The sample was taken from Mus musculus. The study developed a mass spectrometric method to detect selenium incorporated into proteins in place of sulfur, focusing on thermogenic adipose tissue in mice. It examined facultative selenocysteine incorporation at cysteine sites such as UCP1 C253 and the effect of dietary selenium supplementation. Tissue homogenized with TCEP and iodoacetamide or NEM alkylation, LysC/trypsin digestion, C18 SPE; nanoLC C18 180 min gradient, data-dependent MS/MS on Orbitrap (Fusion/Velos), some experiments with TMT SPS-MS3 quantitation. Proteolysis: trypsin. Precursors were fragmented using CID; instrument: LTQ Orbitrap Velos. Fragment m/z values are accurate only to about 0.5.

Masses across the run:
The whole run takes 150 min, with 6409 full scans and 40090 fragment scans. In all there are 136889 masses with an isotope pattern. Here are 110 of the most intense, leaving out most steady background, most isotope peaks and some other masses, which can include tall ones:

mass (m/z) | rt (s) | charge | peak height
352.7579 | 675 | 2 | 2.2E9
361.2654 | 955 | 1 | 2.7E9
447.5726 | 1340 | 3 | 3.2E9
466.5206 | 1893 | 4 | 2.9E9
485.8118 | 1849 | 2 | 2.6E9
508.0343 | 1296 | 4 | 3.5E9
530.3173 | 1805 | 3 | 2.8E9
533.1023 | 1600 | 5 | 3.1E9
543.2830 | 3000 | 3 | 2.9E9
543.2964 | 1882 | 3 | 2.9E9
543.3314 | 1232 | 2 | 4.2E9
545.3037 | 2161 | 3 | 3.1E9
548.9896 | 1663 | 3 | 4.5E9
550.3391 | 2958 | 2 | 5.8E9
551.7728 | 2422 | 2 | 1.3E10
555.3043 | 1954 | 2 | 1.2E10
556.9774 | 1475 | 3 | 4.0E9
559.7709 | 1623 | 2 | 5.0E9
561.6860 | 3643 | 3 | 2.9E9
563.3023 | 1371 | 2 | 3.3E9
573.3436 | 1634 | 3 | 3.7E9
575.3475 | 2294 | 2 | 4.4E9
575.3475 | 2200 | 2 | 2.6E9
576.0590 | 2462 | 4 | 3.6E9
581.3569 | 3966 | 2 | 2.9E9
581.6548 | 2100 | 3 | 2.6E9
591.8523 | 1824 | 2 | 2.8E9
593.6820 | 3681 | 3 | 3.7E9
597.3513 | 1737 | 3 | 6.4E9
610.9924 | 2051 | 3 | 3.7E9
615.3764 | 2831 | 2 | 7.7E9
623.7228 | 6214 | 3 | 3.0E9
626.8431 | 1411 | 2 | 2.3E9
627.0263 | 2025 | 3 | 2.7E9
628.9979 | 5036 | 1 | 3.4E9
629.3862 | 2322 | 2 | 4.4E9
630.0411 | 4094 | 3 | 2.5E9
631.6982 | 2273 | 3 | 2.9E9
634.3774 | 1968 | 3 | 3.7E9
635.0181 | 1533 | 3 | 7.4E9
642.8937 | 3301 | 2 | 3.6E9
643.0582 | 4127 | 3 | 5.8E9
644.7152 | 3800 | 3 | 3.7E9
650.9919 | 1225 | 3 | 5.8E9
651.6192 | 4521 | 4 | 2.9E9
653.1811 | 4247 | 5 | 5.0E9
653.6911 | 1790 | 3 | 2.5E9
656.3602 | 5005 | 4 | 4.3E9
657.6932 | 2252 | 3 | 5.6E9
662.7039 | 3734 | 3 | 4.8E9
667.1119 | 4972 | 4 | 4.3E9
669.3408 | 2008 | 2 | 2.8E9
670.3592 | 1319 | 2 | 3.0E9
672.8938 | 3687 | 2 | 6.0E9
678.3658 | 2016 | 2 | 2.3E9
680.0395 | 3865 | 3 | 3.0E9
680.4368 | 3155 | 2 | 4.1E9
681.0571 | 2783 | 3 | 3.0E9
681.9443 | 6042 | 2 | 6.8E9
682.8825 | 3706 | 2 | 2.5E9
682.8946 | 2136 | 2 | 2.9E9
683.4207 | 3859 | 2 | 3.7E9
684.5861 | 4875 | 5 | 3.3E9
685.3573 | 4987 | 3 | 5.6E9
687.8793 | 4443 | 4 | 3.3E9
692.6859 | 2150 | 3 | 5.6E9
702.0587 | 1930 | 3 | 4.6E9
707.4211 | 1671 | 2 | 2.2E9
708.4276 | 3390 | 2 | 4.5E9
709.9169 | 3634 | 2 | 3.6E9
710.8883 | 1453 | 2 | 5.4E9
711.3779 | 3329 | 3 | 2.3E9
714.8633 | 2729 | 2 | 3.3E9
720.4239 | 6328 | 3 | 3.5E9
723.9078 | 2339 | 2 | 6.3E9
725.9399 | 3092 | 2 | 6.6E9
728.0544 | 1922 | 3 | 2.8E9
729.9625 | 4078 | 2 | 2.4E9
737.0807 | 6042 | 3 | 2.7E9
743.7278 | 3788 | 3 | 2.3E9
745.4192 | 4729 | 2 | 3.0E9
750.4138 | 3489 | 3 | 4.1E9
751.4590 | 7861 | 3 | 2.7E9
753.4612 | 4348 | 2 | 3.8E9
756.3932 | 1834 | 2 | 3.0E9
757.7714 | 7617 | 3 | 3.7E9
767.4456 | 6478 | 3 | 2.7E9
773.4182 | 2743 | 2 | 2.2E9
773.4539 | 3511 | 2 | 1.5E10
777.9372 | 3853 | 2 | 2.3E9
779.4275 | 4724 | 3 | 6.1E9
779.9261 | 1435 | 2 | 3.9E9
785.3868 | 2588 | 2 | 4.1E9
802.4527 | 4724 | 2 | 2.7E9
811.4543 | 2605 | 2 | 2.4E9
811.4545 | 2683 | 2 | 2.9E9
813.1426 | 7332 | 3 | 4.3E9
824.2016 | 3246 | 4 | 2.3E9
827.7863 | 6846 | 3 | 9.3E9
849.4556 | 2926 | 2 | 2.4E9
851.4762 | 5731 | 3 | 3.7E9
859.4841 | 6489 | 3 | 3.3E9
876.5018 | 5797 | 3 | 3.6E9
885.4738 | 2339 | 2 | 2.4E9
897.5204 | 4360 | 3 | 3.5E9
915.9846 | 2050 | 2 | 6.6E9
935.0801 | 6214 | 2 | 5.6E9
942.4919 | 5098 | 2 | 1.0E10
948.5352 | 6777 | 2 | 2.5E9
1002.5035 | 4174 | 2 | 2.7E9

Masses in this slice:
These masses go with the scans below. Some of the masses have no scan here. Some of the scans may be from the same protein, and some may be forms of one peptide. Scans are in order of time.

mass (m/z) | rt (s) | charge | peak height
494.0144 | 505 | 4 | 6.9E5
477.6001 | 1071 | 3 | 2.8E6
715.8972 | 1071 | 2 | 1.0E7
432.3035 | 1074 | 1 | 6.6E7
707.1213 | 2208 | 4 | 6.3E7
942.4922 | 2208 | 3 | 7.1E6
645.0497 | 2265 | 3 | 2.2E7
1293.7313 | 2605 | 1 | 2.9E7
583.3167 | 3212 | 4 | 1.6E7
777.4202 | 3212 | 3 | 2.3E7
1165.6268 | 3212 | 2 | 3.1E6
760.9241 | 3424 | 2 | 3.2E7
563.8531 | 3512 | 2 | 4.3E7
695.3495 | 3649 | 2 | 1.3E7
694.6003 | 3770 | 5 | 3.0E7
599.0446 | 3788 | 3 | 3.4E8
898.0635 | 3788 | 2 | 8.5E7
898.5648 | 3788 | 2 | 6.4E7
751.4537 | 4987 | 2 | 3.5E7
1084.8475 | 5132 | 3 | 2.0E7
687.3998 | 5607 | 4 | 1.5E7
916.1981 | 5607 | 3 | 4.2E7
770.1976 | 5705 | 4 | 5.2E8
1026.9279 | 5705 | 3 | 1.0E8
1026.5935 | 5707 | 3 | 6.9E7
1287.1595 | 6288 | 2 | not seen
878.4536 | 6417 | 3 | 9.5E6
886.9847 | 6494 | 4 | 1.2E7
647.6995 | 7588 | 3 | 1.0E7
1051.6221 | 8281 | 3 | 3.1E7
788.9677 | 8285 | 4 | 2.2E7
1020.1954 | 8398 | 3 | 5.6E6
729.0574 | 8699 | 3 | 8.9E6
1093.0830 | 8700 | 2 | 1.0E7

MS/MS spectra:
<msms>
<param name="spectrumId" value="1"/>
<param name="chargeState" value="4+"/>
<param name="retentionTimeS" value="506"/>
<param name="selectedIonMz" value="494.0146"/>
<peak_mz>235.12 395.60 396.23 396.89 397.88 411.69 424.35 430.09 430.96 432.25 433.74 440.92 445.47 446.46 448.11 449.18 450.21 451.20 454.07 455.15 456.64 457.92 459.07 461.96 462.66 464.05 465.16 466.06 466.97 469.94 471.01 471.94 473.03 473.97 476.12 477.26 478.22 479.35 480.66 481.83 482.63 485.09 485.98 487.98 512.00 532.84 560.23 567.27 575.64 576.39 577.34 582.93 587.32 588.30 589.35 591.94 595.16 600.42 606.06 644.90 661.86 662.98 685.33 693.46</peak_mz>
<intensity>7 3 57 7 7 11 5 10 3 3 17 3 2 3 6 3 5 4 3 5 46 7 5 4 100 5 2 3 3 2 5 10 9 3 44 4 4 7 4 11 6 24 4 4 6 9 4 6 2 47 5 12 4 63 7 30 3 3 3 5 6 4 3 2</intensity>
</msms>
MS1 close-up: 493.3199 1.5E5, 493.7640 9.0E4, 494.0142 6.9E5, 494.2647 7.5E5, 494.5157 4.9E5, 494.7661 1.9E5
Fragment assignments:
396.23 → y5(2+)
532.84 → y8(2+) +ASD
576.39 → y9(2+) +S
462.66 → y11(3+) +PH
588.30 → b4
685.33 → b5 +P
411.69 → b6(2+) +H
591.94 → b10(2+)
481.83 → b8-18(2+)
582.93 → b10-18(2+)
589.35 → b4+i
Peptide: (+229.16)-GTAEPHSASDAGMK(+229.16)R - almost certain, 99%

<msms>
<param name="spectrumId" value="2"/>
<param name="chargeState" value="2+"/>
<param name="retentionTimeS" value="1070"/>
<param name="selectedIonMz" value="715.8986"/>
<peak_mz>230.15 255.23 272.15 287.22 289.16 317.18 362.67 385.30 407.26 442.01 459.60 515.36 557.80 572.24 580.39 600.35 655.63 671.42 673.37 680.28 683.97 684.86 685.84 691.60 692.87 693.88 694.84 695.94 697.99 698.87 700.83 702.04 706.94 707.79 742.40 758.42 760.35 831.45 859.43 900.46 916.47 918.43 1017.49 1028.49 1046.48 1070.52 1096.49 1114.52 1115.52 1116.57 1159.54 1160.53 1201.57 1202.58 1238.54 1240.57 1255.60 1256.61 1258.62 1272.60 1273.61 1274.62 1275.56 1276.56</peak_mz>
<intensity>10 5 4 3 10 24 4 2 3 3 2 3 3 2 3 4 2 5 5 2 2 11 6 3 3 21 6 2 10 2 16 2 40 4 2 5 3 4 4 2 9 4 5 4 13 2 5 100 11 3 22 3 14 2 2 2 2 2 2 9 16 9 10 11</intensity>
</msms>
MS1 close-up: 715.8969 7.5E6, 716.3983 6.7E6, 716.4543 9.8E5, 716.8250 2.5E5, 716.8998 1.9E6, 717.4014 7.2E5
Fragment assignments:
272.15 → y2 +PR
385.30 → y3 +L
600.35 → y5 +SQ
671.42 → y6 +A
758.42 → y7 +S
859.43 → y8 +T
916.47 → y9 +G
1017.49 → y10 +T
1114.52 → y11 +P
557.80 → y11(2+)
317.18 → b1 +(+229.16)-S
515.36 → b3 +PT
673.37 → b5 +GT
760.35 → b6 +S
831.45 → b7 +A
918.43 → b8 +S
1046.48 → b9 +Q
1159.54 → b10 +L
1256.61 → b11 +P
1096.49 → y11-18
742.40 → b6-18
900.46 → b8-18
1028.49 → b9-18
289.16 → a1
706.94 → parent-18(2+)
1115.52 → y11+i
1160.53 → b10+i
Peptide: (+229.16)-SPTGTSASQLPR - almost certain, 99%

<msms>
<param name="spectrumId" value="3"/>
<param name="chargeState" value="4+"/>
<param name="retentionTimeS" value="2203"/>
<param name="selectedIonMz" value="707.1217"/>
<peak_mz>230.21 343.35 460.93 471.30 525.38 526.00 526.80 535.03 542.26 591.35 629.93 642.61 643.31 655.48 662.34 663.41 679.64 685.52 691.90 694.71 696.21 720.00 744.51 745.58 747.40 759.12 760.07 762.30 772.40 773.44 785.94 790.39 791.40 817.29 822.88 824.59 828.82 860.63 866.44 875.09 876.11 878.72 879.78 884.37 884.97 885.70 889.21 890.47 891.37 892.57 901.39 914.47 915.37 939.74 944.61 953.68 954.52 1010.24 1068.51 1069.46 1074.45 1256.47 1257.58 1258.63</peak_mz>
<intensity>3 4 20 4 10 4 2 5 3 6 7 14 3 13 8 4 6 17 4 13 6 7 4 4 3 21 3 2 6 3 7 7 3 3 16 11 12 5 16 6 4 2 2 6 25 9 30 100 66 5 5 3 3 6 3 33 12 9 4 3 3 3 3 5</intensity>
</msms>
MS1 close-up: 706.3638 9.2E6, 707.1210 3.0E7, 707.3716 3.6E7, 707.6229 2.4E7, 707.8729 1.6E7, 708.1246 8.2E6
Fragment assignments:
460.93 → y7(2+)
655.48 → y10(2+) +MEE
720.00 → y11(2+) +E
642.61 → y13(3+) +K(+229.16)E
828.82 → y18(3+)
343.35 → b1 +(+229.16)-L
471.30 → b2 +Q
542.26 → b3 +A
643.31 → b4 +T
772.40 → b5 +E
901.39 → b6 +E
1258.63 → b7 +K(+229.16)
629.93 → b7(2+)
694.71 → b8(2+) +E
759.12 → b9(2+) +E
824.59 → b10(2+) +M
889.21 → b11(2+) +E
953.68 → b12(2+) +E
1010.24 → b13(2+) +L
591.35 → y4-17
662.34 → y5-17
790.39 → y6-17
525.38 → b3-17 or y8(2+)
685.52 → y14(3+) or b8-18(2+)
663.41 → y5-17+i
773.44 → b5+i
791.40 → y6-17+i
Peptide: (+229.16)-LQATEEK(+229.16)EEMEELQAYNRR - almost certain, 99%

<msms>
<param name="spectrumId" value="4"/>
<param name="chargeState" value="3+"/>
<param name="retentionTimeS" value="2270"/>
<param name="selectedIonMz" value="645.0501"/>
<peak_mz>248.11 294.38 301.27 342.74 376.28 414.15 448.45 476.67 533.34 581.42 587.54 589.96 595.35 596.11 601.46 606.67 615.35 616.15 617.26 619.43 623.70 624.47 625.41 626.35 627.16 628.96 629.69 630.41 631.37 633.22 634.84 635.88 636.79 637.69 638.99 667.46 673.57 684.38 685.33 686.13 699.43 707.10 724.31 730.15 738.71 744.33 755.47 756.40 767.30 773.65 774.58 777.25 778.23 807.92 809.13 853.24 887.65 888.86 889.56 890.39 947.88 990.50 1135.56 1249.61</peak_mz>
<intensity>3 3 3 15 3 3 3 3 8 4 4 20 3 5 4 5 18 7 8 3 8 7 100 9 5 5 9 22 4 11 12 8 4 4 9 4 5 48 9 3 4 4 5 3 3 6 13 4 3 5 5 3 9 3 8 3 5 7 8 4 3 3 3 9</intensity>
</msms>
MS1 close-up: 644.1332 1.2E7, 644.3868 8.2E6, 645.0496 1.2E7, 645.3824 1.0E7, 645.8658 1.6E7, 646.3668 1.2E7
Fragment assignments:
376.28 → y1 +K(+229.16)
684.38 → y4 +PPN
342.74 → y4(2+)
755.47 → y5 +A
744.33 → y12(2+)
533.34 → b8(2+)
589.96 → b9(2+) +L
1249.61 → b10 +A
625.41 → b10(2+)
638.99 → parent-18(3+)
685.33 → y4+i
756.40 → y5+i
Peptide: (+229.16)-DTAHQLGLLAPPNK(+229.16) - almost certain, 99%

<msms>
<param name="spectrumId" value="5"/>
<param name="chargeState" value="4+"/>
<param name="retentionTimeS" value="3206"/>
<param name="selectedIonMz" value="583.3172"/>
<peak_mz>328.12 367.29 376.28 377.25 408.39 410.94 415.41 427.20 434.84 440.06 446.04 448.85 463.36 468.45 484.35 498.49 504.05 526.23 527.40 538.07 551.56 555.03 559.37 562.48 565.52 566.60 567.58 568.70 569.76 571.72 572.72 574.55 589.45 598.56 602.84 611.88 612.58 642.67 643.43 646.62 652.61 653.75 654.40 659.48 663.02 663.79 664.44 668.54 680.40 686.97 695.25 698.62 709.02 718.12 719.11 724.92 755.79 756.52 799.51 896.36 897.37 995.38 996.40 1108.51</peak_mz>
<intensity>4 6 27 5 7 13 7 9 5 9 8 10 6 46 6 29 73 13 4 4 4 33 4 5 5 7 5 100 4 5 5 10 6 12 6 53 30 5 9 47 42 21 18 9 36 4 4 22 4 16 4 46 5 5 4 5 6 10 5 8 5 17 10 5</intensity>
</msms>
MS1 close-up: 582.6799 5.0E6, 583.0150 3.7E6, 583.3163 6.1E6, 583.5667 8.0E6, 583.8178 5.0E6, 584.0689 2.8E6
Fragment assignments:
376.28 → y1 +K(+229.16)
410.94 → y3(2+) +SK(+229.16)
468.45 → y4(2+) +D
504.05 → y5(2+) +A
568.70 → y6(2+) +E
611.88 → y7(2+) +S
668.54 → y8(2+) +L
718.12 → y9(2+) +V
896.36 → b6
448.85 → b6(2+)
995.38 → b7 +V
498.49 → b7(2+)
1108.51 → b8 +L
555.03 → b8(2+)
598.56 → b9(2+) +S
663.02 → b10(2+) +E
698.62 → b11(2+) +A
799.51 → b13(2+) +DS
652.61 → b14(3+) +K(+229.16)
659.48 → y8-18(2+)
377.25 → y1+i
897.37 → b6+i
996.40 → b7+i
Peptide: C(+125.05)HHFFVVLSEADSK(+229.16)K(+229.16) - almost certain, 99%

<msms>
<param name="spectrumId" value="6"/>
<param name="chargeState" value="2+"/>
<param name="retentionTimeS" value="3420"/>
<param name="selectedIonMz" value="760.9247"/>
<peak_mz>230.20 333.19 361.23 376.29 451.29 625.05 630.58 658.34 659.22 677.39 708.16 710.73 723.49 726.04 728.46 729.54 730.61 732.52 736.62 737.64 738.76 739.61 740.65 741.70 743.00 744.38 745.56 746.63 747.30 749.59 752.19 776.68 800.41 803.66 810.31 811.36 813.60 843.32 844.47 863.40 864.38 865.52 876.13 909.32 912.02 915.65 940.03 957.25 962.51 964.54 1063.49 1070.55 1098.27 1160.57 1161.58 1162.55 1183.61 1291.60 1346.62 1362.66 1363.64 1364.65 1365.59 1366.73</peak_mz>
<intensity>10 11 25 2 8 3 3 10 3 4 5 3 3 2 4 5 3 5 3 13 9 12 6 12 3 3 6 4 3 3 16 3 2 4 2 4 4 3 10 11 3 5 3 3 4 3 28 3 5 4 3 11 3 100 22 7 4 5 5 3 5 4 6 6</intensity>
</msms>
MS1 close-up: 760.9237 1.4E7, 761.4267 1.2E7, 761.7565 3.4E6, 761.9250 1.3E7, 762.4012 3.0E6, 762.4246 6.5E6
Fragment assignments:
451.29 → y3 +LYR
677.39 → y5 +PE
863.40 → y7 +VS
962.51 → y8 +V
1063.49 → y9 +T
1160.57 → y10 +P
361.23 → b1 +(+229.16)-M
658.34 → b4 +PTV
844.47 → b6 +VS
1070.55 → b8 +PE
1183.61 → b9 +L
1346.62 → b10 +Y
747.30 → y6-17
333.19 → a1
752.19 → parent-18(2+)
659.22 → b4+i
864.38 → y7+i
1161.58 → y10+i
Peptide: (+229.16)-MPTVVSPELYR - almost certain, 99%

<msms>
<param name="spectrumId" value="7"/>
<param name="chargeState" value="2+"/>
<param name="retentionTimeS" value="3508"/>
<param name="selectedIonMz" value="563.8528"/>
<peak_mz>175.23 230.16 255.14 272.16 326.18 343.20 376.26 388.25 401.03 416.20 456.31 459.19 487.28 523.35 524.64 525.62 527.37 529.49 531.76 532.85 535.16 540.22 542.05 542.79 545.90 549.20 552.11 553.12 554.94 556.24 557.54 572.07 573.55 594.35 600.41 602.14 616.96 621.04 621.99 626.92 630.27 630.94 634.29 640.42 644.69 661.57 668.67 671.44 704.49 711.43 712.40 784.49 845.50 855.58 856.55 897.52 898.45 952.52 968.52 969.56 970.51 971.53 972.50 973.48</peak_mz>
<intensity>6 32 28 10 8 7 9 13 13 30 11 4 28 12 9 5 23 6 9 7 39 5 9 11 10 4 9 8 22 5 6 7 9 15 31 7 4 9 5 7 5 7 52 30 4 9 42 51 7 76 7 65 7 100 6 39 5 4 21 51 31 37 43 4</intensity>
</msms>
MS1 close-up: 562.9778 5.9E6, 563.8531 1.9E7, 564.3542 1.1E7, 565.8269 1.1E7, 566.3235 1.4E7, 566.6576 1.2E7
Fragment assignments:
175.23 → y1 +R
272.16 → y2 +P
343.20 → y3 +A
456.31 → y4 +L
527.37 → y5 +A
640.42 → y6 +L
711.43 → y7 +A
416.20 → b1 +(+229.16)-W
487.28 → b2 +A
600.41 → b3 +L
671.44 → b4 +A
784.49 → b5 +L
855.58 → b6 +A
952.52 → b7 +P
255.14 → y2-17
326.18 → y3-17
388.25 → a1
554.94 → parent-18(2+)
712.40 → y7+i
856.55 → b6+i
Peptide: (+229.16)-WALALAPR - almost certain, 99%

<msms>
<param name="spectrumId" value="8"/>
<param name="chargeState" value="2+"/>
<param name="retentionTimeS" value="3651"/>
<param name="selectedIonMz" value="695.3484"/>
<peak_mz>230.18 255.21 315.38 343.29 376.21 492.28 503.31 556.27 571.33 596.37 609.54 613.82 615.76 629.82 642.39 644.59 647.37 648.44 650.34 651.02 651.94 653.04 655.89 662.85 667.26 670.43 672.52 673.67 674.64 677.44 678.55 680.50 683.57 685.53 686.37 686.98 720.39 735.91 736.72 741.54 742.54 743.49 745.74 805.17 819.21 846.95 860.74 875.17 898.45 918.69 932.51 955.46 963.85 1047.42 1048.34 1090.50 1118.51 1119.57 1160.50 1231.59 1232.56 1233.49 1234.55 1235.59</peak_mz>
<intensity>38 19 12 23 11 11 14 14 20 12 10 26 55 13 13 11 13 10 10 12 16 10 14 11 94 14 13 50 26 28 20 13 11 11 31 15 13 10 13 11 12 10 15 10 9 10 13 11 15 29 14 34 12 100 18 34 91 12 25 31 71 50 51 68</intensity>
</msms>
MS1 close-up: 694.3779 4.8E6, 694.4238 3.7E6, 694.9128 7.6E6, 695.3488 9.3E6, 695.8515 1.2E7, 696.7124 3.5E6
Fragment assignments:
492.28 → y4
720.39 → y5 +C(+125.05)
1047.42 → y7 +C(+125.05)V
343.29 → b1 +(+229.16)-I
571.33 → b2 +C(+125.05)
670.43 → b3 +V
898.45 → b4 +C(+125.05)
955.46 → b5 +G
1118.51 → b6 +Y
642.39 → a3
686.37 → parent-18(2+)
1048.34 → y7+i
1119.57 → b6+i
Peptide: (+229.16)-IC(+125.05)VC(+125.05)GYPR - almost certain, 99%

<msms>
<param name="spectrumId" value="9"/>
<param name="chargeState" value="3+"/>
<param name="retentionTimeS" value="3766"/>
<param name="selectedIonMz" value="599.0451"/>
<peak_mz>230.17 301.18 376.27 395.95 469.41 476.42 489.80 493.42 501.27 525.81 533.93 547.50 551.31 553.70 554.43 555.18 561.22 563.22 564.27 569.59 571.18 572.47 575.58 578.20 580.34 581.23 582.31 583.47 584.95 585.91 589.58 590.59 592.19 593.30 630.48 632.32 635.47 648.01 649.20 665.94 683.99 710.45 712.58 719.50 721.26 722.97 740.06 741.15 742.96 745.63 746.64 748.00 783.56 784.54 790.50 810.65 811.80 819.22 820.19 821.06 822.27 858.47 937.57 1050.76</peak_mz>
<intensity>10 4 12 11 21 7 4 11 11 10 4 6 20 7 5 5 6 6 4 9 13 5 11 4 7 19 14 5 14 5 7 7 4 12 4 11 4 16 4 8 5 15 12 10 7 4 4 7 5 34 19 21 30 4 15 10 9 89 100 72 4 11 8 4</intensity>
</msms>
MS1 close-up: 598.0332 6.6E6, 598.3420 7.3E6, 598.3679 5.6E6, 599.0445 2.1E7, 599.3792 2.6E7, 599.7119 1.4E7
Fragment assignments:
376.27 → y1 +K(+229.16)
790.50 → y3 +GK(+229.16)
395.95 → y3(2+)
937.57 → y4 +F
1050.76 → y5 +L
525.81 → y5(2+)
648.01 → y7(2+) +ML
712.58 → y8(2+) +E
748.00 → y9(2+) +A
301.18 → b1 +(+229.16)-A
501.27 → b3 +AE
632.32 → b4 +M
858.47 → b6 +LL
710.45 → b9(2+) +FGK(+229.16)
469.41 → y4(2+) or y8-18(3+)
593.30 → parent-18(3+)
Peptide: (+229.16)-AAEMLLFGK(+229.16)K(+229.16) - almost certain, 99%

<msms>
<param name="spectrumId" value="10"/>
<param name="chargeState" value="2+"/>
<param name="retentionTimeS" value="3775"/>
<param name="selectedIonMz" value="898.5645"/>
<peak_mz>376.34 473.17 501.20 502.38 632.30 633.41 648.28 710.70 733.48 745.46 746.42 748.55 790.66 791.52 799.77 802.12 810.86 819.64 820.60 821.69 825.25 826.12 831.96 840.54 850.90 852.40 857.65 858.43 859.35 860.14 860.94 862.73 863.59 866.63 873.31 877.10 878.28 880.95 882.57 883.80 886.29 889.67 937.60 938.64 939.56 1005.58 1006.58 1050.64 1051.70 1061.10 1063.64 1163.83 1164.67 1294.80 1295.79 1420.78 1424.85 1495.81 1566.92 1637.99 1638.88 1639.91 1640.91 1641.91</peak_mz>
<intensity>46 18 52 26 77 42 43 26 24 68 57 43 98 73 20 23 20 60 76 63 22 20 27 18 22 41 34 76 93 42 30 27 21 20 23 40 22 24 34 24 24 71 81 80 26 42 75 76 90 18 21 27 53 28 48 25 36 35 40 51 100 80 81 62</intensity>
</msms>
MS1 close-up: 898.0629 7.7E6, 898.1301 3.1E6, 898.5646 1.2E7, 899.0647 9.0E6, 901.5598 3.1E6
Fragment assignments:
376.34 → y1 +K(+229.16)
733.48 → y2 +K(+229.16)
790.66 → y3 +G
937.60 → y4 +F
1050.64 → y5 +L
1163.83 → y6 +L
1294.80 → y7 +M
648.28 → y7(2+)
501.20 → b3 +(+229.16)-AAE
632.30 → b4 +M
745.46 → b5 +L
858.43 → b6 +L
1005.58 → b7 +F
710.70 → b9(2+) +GK(+229.16)
840.54 → b6-18
473.17 → a3
633.41 → b4+i
Peptide: (+229.16)-AAEMLLFGK(+229.16)K(+229.16) via the M+1 peak - almost certain, 99%

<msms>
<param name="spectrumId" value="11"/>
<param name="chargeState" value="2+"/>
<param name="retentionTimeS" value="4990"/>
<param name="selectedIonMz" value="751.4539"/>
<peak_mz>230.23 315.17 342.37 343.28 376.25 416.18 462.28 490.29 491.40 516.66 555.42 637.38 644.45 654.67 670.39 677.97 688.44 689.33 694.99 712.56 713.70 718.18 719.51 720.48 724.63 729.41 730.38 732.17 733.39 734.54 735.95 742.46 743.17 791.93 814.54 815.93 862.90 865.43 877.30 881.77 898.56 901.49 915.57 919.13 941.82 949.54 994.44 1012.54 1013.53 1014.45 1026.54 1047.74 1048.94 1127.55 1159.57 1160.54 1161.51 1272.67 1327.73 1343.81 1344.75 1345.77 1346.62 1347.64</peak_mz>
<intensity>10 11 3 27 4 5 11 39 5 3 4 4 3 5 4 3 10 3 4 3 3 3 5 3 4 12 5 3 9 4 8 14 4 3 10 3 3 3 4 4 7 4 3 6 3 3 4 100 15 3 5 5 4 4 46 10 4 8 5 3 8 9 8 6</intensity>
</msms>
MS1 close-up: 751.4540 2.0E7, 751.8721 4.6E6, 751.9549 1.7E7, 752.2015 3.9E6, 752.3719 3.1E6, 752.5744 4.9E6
Fragment assignments:
814.54 → y7
915.57 → y8 +T
1012.54 → y9 +P
1159.57 → y10 +F
343.28 → b1 +(+229.16)-L
490.29 → b2 +F
688.44 → b4 +PT
898.56 → b6 +PL
1026.54 → b7 +Q
1127.55 → b8 +T
1327.73 → b10 +LS
670.39 → b4-18
315.17 → a1
462.28 → a2
742.46 → parent-18(2+)
491.40 → b2+i
689.33 → b4+i
1013.53 → y9+i
1160.54 → y10+i
Peptide: (+229.16)-LFPTPLQTLSR - almost certain, 99%

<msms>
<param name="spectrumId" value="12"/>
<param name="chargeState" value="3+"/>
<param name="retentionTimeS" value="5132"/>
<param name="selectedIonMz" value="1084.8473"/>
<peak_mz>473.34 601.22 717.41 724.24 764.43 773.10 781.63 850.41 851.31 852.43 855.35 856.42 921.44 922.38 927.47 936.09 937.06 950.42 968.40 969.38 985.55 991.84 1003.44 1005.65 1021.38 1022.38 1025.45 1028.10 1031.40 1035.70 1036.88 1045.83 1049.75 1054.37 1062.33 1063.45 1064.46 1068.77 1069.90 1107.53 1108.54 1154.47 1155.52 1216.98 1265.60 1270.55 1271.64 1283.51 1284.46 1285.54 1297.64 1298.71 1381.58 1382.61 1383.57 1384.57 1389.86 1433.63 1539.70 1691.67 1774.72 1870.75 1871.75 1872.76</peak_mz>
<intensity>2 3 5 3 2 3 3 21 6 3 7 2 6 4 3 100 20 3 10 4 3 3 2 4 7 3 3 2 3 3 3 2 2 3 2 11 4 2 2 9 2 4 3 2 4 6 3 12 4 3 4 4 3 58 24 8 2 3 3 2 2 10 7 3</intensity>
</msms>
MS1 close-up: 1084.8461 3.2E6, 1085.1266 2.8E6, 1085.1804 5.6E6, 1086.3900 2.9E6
Fragment assignments:
850.41 → y7
921.44 → y8 +A
1107.53 → y9 +W
1270.55 → y10 +Y
1433.63 → y11 +Y
717.41 → y11(2+)
1870.75 → y15
936.09 → y15(2+)
985.55 → y16(2+) +V
724.24 → b4
855.35 → b5 +M
968.40 → b6 +I
1025.45 → b7 +G
1154.47 → b8 +E
1283.51 → b9 +E
1382.61 → b10 +V
1691.67 → b13 +PPD
991.84 → b15(2+) +QY
1539.70 → b24(2+)
950.42 → b6-18
851.31 → y7+i
856.42 → b5+i
922.38 → y8+i
969.38 → b6+i
1108.54 → y9+i
1155.52 → b8+i
1271.64 → y10+i
1284.46 → b9+i
1383.57 → b10+i
1871.75 → y15+i
Peptide: (+229.16)-SYEDMIGEEVPPDQYYWAPLAQHER - almost certain, 99%

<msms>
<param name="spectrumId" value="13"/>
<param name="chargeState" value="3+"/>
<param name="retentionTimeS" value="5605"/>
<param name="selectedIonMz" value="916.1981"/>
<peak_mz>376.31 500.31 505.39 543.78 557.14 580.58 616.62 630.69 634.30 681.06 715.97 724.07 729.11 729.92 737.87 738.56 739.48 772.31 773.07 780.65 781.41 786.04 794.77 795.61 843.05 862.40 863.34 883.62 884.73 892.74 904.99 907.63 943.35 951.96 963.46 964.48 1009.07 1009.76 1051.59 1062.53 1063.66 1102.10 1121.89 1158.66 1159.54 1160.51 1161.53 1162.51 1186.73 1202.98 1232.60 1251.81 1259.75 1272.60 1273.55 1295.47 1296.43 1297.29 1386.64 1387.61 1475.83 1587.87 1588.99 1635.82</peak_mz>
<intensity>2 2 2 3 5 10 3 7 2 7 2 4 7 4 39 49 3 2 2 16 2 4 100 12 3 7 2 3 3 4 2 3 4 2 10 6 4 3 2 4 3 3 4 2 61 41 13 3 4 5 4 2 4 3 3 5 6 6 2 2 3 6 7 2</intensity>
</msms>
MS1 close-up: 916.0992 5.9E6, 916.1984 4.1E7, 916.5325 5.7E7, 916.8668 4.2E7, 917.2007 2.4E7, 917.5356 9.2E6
Fragment assignments:
376.31 → y1 +K(+229.16)
505.39 → y2 +E
634.30 → y3 +E
862.40 → y4 +C(+125.05)
963.46 → y5 +T
1062.53 → y6 +V
1159.54 → y7 +P
580.58 → y7(2+)
1272.60 → y8 +I
1386.64 → y9 +N
500.31 → b5(2+)
1259.75 → b7 +LF
681.06 → b8(2+) +T
737.87 → b9(2+) +N
1587.87 → b10 +I
794.77 → b10(2+)
843.05 → b11(2+) +P
892.74 → b12(2+) +V
943.35 → b13(2+) +T
1121.89 → b15(2+) +C(+125.05)E
863.34 → y4+i
964.48 → y5+i
1063.66 → y6+i
1160.51 → y7+i
1273.55 → y8+i
1387.61 → y9+i
1588.99 → b10+i
Peptide: (+229.16)-LTK(+229.16)PTLFTNIPVTC(+125.05)EEK(+229.16) - almost certain, 99%

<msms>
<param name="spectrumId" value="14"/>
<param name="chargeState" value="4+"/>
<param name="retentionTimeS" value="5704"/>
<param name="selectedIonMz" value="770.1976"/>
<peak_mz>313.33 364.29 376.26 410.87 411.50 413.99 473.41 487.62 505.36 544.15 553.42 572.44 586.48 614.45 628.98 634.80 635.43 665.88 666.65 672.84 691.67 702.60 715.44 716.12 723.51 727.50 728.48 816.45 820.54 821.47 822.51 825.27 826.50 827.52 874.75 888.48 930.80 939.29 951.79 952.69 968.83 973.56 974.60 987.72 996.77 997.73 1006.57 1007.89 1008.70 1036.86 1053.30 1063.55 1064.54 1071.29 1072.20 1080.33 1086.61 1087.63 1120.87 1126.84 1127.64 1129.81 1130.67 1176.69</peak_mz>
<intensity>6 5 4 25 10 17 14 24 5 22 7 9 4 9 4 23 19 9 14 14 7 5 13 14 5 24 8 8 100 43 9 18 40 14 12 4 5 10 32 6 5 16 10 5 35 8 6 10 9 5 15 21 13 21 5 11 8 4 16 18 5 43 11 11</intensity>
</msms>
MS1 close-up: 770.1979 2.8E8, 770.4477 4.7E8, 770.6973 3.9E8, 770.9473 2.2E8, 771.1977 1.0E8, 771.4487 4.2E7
Fragment assignments:
553.42 → y4
723.51 → y6 +GI
820.54 → y7 +P
410.87 → y7(2+)
1006.57 → y9 +SV
1063.55 → y10 +G
1176.69 → y11 +I
825.27 → y13(2+) +DK(+229.16)
874.75 → y14(2+) +V
939.29 → y15(2+) +E
996.77 → y16(2+) +D
1053.30 → y17(2+) +L
1126.84 → y18(2+) +F
614.45 → b4
727.50 → b5 +I
826.50 → b6 +V
973.56 → b7 +F
1086.61 → b8 +L
951.79 → b13(2+)
1036.86 → b15(2+) +IG
1080.33 → b16(2+) +S
1129.81 → b17(2+) +V
987.72 → y16-18(2+)
1071.29 → b16-18(2+)
1120.87 → b17-18(2+)
728.48 → b5+i
821.47 → y7+i
827.52 → b6+i
974.60 → b7+i
1064.54 → y10+i
1087.63 → b8+i
Peptide: (+229.16)-AQQGIVFLDEVDK(+229.16)IGSVPGIHQLR - almost certain, 99%

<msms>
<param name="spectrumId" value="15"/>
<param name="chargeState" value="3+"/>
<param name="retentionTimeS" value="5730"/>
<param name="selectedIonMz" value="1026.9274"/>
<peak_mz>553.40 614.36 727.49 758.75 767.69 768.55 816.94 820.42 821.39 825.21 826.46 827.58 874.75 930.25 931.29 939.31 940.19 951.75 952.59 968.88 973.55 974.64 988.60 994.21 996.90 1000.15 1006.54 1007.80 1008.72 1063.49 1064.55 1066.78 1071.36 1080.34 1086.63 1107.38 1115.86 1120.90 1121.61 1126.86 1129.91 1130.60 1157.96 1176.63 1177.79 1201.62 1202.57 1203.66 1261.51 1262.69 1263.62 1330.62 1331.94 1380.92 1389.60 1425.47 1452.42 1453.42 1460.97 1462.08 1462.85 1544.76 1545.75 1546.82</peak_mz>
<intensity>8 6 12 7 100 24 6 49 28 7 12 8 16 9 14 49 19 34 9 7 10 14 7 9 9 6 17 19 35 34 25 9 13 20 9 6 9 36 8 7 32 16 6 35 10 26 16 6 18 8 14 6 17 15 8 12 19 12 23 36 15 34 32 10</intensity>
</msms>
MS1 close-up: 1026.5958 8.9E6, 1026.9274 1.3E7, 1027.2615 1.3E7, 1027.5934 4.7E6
Fragment assignments:
553.40 → y4
820.42 → y7 +PGI
1006.54 → y9 +SV
1063.49 → y10 +G
1176.63 → y11 +I
767.69 → y12(2+) +K(+229.16)
825.21 → y13(2+) +D
874.75 → y14(2+) +V
939.31 → y15(2+) +E
996.90 → y16(2+) +D
1126.86 → y18(2+) +FL
1261.51 → y21(2+) +GIV
614.36 → b4
727.49 → b5 +I
826.46 → b6 +V
973.55 → b7 +F
1086.63 → b8 +L
1201.62 → b9 +D
1330.62 → b10 +E
1544.76 → b12 +VD
951.75 → b13(2+) +K(+229.16)
1080.34 → b16(2+) +IGS
1129.91 → b17(2+) +V
1263.62 → b20(2+) +PGI
1331.94 → b21(2+) +H
1452.42 → b23(2+) +QL
988.60 → y9-18
821.39 → y7+i
827.58 → b6+i
1064.55 → y10+i
1177.79 → y11+i
1202.57 → b9+i
1545.75 → b12+i
Peptide: (+229.16)-AQQGIVFLDEVDK(+229.16)IGSVPGIHQLR via the M+1 peak - almost certain, 99%

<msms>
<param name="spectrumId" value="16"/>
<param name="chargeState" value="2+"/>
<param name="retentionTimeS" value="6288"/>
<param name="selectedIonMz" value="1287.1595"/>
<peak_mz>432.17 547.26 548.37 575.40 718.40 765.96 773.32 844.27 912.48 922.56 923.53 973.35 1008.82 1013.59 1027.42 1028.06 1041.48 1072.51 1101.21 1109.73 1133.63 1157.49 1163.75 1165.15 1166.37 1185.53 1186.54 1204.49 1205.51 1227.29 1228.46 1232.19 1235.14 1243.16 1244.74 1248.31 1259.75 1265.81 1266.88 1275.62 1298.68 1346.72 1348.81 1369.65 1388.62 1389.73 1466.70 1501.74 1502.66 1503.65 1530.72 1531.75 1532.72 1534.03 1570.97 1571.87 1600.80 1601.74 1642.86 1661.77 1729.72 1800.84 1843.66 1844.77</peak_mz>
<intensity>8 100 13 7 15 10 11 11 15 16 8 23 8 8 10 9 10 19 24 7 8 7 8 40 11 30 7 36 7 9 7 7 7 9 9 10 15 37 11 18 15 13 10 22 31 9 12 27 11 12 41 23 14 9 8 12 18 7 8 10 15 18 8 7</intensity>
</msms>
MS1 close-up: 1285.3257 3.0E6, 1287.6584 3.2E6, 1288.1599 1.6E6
Fragment assignments:
912.48 → y8
1041.48 → y9 +E
1204.49 → y10 +Y
1275.62 → y11 +A
1388.62 → y12 +L
1501.74 → y13 +L
1600.80 → y14 +V
1729.72 → y15 +E
1800.84 → y16 +A
432.17 → b2 +(+229.16)-AM
547.26 → b3 +D
773.32 → b5 +PE
844.27 → b6 +A
973.35 → b7 +E
1072.51 → b8 +V
1185.53 → b9 +L
1298.68 → b10 +L
1369.65 → b11 +A
1661.77 → b13 +YE
1157.49 → a9
548.37 → b3+i
1205.51 → y10+i
1389.73 → y12+i
1502.66 → y13+i
1601.74 → y14+i
Peptide: (+229.16)-AMDPEAEVLLAYEMNGQPLPR - almost certain, 99%

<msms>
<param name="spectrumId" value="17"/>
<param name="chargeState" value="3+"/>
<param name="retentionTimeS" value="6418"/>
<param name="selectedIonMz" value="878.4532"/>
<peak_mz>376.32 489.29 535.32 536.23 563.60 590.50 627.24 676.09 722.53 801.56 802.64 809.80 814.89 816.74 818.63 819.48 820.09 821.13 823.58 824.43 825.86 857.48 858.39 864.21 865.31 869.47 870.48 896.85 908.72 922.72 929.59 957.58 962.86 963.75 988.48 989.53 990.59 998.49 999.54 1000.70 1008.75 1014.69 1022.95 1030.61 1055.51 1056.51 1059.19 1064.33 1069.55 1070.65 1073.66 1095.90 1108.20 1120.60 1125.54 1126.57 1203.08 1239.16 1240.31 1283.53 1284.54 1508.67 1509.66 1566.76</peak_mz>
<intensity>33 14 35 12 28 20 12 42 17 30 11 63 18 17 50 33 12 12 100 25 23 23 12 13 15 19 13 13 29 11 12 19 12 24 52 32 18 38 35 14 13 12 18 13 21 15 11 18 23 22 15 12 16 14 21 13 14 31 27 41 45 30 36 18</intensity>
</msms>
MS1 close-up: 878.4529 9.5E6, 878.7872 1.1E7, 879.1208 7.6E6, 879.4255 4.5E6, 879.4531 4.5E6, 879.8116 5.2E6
Fragment assignments:
376.32 → y1 +K(+229.16)
489.29 → y2 +I
590.50 → y3 +T
988.48 → y6 +LGC(+125.05)
1125.54 → y7 +H
627.24 → y8(2+) +Q
676.09 → y9(2+) +P
818.63 → y11(2+) +GC(+125.05)
1095.90 → y15(2+)
869.47 → b5
998.49 → b6 +E
1055.51 → b7 +G
1283.53 → b8 +C(+125.05)
1508.67 → b10 +PQ
823.58 → b11(2+) +H
908.72 → b13(2+) +LG
1022.95 → b14(2+) +C(+125.05)
857.48 → y5-18
1120.60 → b16-18(2+)
870.48 → b5+i
989.53 → y6+i
1056.51 → b7+i
1126.57 → y7+i
Peptide: (+229.16)-TLMFFEGC(+125.05)PQHLGC(+125.05)TIK(+229.16) - almost certain, 99%

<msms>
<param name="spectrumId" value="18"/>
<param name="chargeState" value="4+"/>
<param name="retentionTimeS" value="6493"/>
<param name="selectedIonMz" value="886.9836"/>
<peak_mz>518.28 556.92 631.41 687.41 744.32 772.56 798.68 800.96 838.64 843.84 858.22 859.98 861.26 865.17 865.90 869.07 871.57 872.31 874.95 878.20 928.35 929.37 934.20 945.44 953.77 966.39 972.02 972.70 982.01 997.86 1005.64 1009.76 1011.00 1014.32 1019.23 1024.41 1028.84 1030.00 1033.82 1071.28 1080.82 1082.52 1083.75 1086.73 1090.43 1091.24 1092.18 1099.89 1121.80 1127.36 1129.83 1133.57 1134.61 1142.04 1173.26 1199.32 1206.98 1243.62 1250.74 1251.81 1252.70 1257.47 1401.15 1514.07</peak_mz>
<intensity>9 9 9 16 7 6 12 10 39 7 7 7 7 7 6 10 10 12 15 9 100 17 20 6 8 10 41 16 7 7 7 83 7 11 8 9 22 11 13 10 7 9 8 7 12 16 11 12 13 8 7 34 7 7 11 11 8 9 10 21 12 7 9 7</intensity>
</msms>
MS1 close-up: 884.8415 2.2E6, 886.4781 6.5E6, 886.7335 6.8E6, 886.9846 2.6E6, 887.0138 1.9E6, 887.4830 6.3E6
Fragment assignments:
518.28 → y5
631.41 → y6 +L
744.32 → y7 +L
1080.82 → y18(2+)
1173.26 → y20(2+) +PS
687.41 → b4
928.35 → b7 +PGS
1206.98 → b19(2+)
1401.15 → b23(2+)
1514.07 → b25(2+) +LL
1014.32 → y10-17
1024.41 → y17(2+) or b8-17
929.37 → b7+i
Peptide: (+229.16)-QMVVPGSLASPSLK(+229.16)EDNSLTSTVLLGQGEQ via the M+1 peak - more likely than not, 65%

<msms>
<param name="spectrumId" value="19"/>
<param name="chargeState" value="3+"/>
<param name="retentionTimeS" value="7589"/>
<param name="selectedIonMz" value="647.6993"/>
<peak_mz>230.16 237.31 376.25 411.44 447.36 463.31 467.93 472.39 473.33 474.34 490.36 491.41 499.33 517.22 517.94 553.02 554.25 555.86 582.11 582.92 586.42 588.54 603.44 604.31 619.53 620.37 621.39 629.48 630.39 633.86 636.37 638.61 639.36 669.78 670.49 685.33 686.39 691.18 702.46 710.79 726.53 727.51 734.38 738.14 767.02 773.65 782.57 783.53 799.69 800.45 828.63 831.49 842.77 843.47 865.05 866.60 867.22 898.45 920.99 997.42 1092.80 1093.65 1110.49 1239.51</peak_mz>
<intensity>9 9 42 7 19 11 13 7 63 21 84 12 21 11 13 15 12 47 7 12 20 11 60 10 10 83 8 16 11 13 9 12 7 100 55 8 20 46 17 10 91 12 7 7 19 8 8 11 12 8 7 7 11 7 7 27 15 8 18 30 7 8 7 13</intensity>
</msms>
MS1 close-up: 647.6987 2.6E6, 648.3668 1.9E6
Fragment assignments:
376.25 → y1 +K(+229.16)
490.36 → y2 +N
603.44 → y3 +I
702.46 → y4 +V
831.49 → y5 +E
686.39 → b3 +(+229.16)-DC(+125.05)I
898.45 → b5 +PD
997.42 → b6 +V
499.33 → b6(2+)
1110.49 → b7 +L
555.86 → b7(2+)
1239.51 → b8 +E
620.37 → b8(2+)
669.78 → b9(2+) +V
726.53 → b10(2+) +I
472.39 → y2-18
586.42 → y3-17
619.53 → y9-18(2+)
783.53 → b11(2+) or b4
491.41 → y2+i
604.31 → y3+i
Peptide: (+229.16)-DC(+125.05)IPDVLEVINK(+229.16) - almost certain, 99%

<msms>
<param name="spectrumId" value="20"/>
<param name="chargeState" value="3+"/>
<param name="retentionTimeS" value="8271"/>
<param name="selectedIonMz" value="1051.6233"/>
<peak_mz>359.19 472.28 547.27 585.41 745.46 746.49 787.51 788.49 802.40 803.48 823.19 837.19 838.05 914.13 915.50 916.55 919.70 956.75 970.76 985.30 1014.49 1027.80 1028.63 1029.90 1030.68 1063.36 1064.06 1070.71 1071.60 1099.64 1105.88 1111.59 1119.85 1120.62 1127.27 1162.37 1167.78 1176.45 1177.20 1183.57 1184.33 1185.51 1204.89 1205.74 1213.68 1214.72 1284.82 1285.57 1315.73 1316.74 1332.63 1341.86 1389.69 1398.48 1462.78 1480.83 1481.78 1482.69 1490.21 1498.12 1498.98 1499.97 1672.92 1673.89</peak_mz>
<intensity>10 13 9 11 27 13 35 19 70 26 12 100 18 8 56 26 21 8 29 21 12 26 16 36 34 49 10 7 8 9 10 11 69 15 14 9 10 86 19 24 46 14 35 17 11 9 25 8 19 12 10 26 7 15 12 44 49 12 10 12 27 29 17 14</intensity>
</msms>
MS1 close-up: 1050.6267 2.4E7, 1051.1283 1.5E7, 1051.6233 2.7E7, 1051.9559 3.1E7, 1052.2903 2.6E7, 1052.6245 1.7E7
Fragment assignments:
547.27 → y4
745.46 → y6 +PT
802.40 → y7 +G
915.50 → y8 +L
1028.63 → y9 +I
1099.64 → y10 +A
1213.68 → y11 +N
1480.83 → y14 +PGL
919.70 → y15(2+) +K(+229.16)
985.30 → y16(2+) +M
1127.27 → y19(2+) +NGI
1183.57 → y20(2+) +I
1284.82 → y22(2+) +SD
359.19 → b1 +(+229.16)-E
472.28 → b2 +I
585.41 → b3 +L
787.51 → b5 +SD
1014.49 → b7 +IN
1071.60 → b8 +G
1315.73 → b10 +IM
1672.92 → b11 +K(+229.16)
837.19 → b11(2+)
914.13 → b13(2+) +PG
970.76 → b14(2+) +L
1027.80 → b15(2+) +N
1063.36 → b16(2+) +A
1119.85 → b17(2+) +I
1176.45 → b18(2+) +L
1204.89 → b19(2+) +G
1462.78 → y14-18
746.49 → y6+i
788.49 → b5+i
803.48 → y7+i
916.55 → y8+i
1214.72 → y11+i
1316.74 → b10+i
1481.78 → y14+i
1673.89 → b11+i
Peptide: (+229.16)-EILSDINGIMK(+229.16)PGLNAILGPTGGGK(+229.16) - almost certain, 99%

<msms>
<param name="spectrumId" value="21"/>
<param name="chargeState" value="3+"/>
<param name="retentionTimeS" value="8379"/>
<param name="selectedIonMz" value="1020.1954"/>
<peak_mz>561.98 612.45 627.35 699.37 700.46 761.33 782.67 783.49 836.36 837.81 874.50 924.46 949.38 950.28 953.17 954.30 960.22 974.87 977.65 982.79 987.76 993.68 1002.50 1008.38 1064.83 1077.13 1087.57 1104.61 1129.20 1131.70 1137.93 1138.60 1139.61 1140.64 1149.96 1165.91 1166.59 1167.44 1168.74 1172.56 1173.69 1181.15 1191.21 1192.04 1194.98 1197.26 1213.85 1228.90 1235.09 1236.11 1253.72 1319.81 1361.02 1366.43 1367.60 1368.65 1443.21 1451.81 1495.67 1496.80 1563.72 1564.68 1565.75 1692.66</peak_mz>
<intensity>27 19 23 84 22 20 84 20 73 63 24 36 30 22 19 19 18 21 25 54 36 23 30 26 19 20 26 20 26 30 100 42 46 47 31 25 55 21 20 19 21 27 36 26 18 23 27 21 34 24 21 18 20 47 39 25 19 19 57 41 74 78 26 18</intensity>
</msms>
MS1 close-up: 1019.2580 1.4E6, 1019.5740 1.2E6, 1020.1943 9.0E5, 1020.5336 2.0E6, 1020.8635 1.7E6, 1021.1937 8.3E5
Fragment assignments:
761.33 → y5
874.50 → y6 +L
1002.50 → y7 +Q
1139.61 → y8 +H
1563.72 → y11 +PVC(+125.05)
782.67 → y11(2+)
1692.66 → y12 +E
960.22 → y14(2+) +LL
699.37 → b4
924.46 → b6 +PQ
1140.64 → b8 +SE
1253.72 → b9 +L
1495.67 → b11 +LE
1149.96 → b17(2+)
1361.02 → b20(2+) +FEF
1443.21 → b21(2+) +Y
993.68 → b7-18
700.46 → b4+i
1496.80 → b11+i
1564.68 → y11+i
Peptide: (+229.16)-VIQEPQSELLEPVC(+125.05)HQLFEFYR - almost certain, 99%

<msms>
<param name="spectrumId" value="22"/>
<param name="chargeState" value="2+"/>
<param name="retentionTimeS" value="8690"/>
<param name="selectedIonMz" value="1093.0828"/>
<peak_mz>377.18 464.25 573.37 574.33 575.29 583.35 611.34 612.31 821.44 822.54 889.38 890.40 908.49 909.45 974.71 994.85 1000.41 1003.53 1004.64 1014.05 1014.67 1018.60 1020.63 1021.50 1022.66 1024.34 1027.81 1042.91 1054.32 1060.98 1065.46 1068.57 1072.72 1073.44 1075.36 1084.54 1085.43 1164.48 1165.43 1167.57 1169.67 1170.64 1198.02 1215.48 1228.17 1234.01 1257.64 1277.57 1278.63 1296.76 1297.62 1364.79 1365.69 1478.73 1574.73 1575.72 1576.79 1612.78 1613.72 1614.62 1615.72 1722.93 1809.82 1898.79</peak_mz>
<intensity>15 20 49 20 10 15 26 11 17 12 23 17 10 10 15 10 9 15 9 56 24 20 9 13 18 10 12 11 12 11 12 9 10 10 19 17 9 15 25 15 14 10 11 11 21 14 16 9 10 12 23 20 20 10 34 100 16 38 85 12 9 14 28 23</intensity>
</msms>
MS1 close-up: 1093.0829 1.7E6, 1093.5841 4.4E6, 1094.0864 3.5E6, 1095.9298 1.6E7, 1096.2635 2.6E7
Fragment assignments:
573.37 → y5
889.38 → y9
1164.48 → y11 +FQ
1277.57 → y12 +L
1364.79 → y13 +S
1574.73 → y15 +PL
377.18 → b1 +(+229.16)-F
464.25 → b2 +S
611.34 → b3 +F
821.44 → b5 +PL
908.49 → b6 +S
1021.50 → b7 +L
1296.76 → b9 +FQ
1612.78 → b13
1000.41 → y10-17
1003.53 → b7-18
1278.63 → b9-18
583.35 → a3
574.33 → y5+i
612.31 → b3+i
1004.64 → b7-18+i
1365.69 → y13+i
Peptide: (+229.16)-FSFPLSLFQGSGDGVEIR - highly likely, 90%

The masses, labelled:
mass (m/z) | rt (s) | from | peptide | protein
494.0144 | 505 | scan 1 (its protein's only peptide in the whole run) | (+229.16)-GTAEPHSASDAGMK(+229.16)R | Abhd12 (rests on one peptide)
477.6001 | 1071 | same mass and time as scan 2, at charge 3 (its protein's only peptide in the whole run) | (+229.16)-SPTGTSASQLPR | Pex11g (rests on one peptide)
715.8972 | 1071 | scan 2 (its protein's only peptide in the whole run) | (+229.16)-SPTGTSASQLPR | Pex11g (rests on one peptide)
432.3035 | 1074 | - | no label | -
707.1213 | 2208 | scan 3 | (+229.16)-LQATEEK(+229.16)EEMEELQAYNRR | Adcy5
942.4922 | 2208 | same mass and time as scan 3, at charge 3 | (+229.16)-LQATEEK(+229.16)EEMEELQAYNRR | Adcy5
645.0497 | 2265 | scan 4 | (+229.16)-DTAHQLGLLAPPNK(+229.16) | Osmr
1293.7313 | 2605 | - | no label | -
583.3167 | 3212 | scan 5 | C(+125.05)HHFFVVLSEADSK(+229.16)K(+229.16) | Clpx
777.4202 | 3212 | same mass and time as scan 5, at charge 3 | C(+125.05)HHFFVVLSEADSK(+229.16)K(+229.16) | Clpx
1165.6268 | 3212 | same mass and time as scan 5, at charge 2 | C(+125.05)HHFFVVLSEADSK(+229.16)K(+229.16) | Clpx
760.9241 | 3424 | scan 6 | (+229.16)-MPTVVSPELYR | Pikfyve
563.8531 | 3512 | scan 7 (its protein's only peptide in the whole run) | (+229.16)-WALALAPR | Cnnm3 (rests on one peptide)
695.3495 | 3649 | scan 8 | (+229.16)-IC(+125.05)VC(+125.05)GYPR | Hycc1
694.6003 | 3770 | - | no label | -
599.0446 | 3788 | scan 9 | (+229.16)-AAEMLLFGK(+229.16)K(+229.16) | Eci2 (or a close relative)
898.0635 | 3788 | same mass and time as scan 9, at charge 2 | (+229.16)-AAEMLLFGK(+229.16)K(+229.16) | Eci2 (or a close relative)
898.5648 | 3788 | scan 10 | (+229.16)-AAEMLLFGK(+229.16)K(+229.16) via the M+1 peak | Eci2 (or a close relative)
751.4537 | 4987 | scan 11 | (+229.16)-LFPTPLQTLSR | Adcy5
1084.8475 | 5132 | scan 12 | (+229.16)-SYEDMIGEEVPPDQYYWAPLAQHER | Ctnnd1
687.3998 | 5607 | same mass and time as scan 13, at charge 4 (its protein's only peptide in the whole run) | (+229.16)-LTK(+229.16)PTLFTNIPVTC(+125.05)EEK(+229.16) | Trappc13 (rests on one peptide)
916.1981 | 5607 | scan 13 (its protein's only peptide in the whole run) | (+229.16)-LTK(+229.16)PTLFTNIPVTC(+125.05)EEK(+229.16) | Trappc13 (rests on one peptide)
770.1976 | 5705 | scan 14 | (+229.16)-AQQGIVFLDEVDK(+229.16)IGSVPGIHQLR | Clpx
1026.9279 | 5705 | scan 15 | (+229.16)-AQQGIVFLDEVDK(+229.16)IGSVPGIHQLR via the M+1 peak | Clpx
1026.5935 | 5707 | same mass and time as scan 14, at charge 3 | (+229.16)-AQQGIVFLDEVDK(+229.16)IGSVPGIHQLR | Clpx
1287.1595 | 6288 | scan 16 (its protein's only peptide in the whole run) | (+229.16)-AMDPEAEVLLAYEMNGQPLPR | Suox (rests on one peptide)
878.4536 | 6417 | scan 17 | (+229.16)-TLMFFEGC(+125.05)PQHLGC(+125.05)TIK(+229.16) | Pikfyve
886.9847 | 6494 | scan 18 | (+229.16)-QMVVPGSLASPSLK(+229.16)EDNSLTSTVLLGQGEQ via the M+1 peak (uncertain) | Osmr, if the peptide is right
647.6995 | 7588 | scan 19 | (+229.16)-DC(+125.05)IPDVLEVINK(+229.16) | Osmr
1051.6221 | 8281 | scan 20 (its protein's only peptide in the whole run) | (+229.16)-EILSDINGIMK(+229.16)PGLNAILGPTGGGK(+229.16) | Abcg2 (rests on one peptide)
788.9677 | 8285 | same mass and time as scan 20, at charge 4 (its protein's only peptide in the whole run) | (+229.16)-EILSDINGIMK(+229.16)PGLNAILGPTGGGK(+229.16) | Abcg2 (rests on one peptide)
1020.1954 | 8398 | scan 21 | (+229.16)-VIQEPQSELLEPVC(+125.05)HQLFEFYR | Hycc1
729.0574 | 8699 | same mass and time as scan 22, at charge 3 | (+229.16)-FSFPLSLFQGSGDGVEIR | Eif2b5
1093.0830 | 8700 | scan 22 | (+229.16)-FSFPLSLFQGSGDGVEIR | Eif2b5

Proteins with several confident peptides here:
- Scans 3 and 11: 2 peptides of Adenylate cyclase type 5 (Adcy5, P84309). These scans cover residues 816-826 and 1021-1039 of its 1262 residues.
- Scans 4 and 19: 2 peptides of Oncostatin-M-specific receptor subunit beta (Osmr, O70458). These scans cover residues 797-808 and 873-886 of its 971 residues. Scan 18 may belong here too.
- Scans 5, 14 and 15: 2 peptides of ATP-dependent clpX-like chaperone, mitochondrial (Clpx, Q9JHS4). These scans cover residues 131-145 and 351-374 of its 634 residues.
- Scans 6 and 17: 2 peptides of 1-phosphatidylinositol 3-phosphate 5-kinase (Pikfyve, Q9Z1T6). These scans cover residues 824-840 and 2062-2072 of its 2097 residues.
- Scans 8 and 21: 2 peptides of Hyccin (Hycc1, Q6P9N1). These scans cover residues 44-65 and 210-217 of its 521 residues.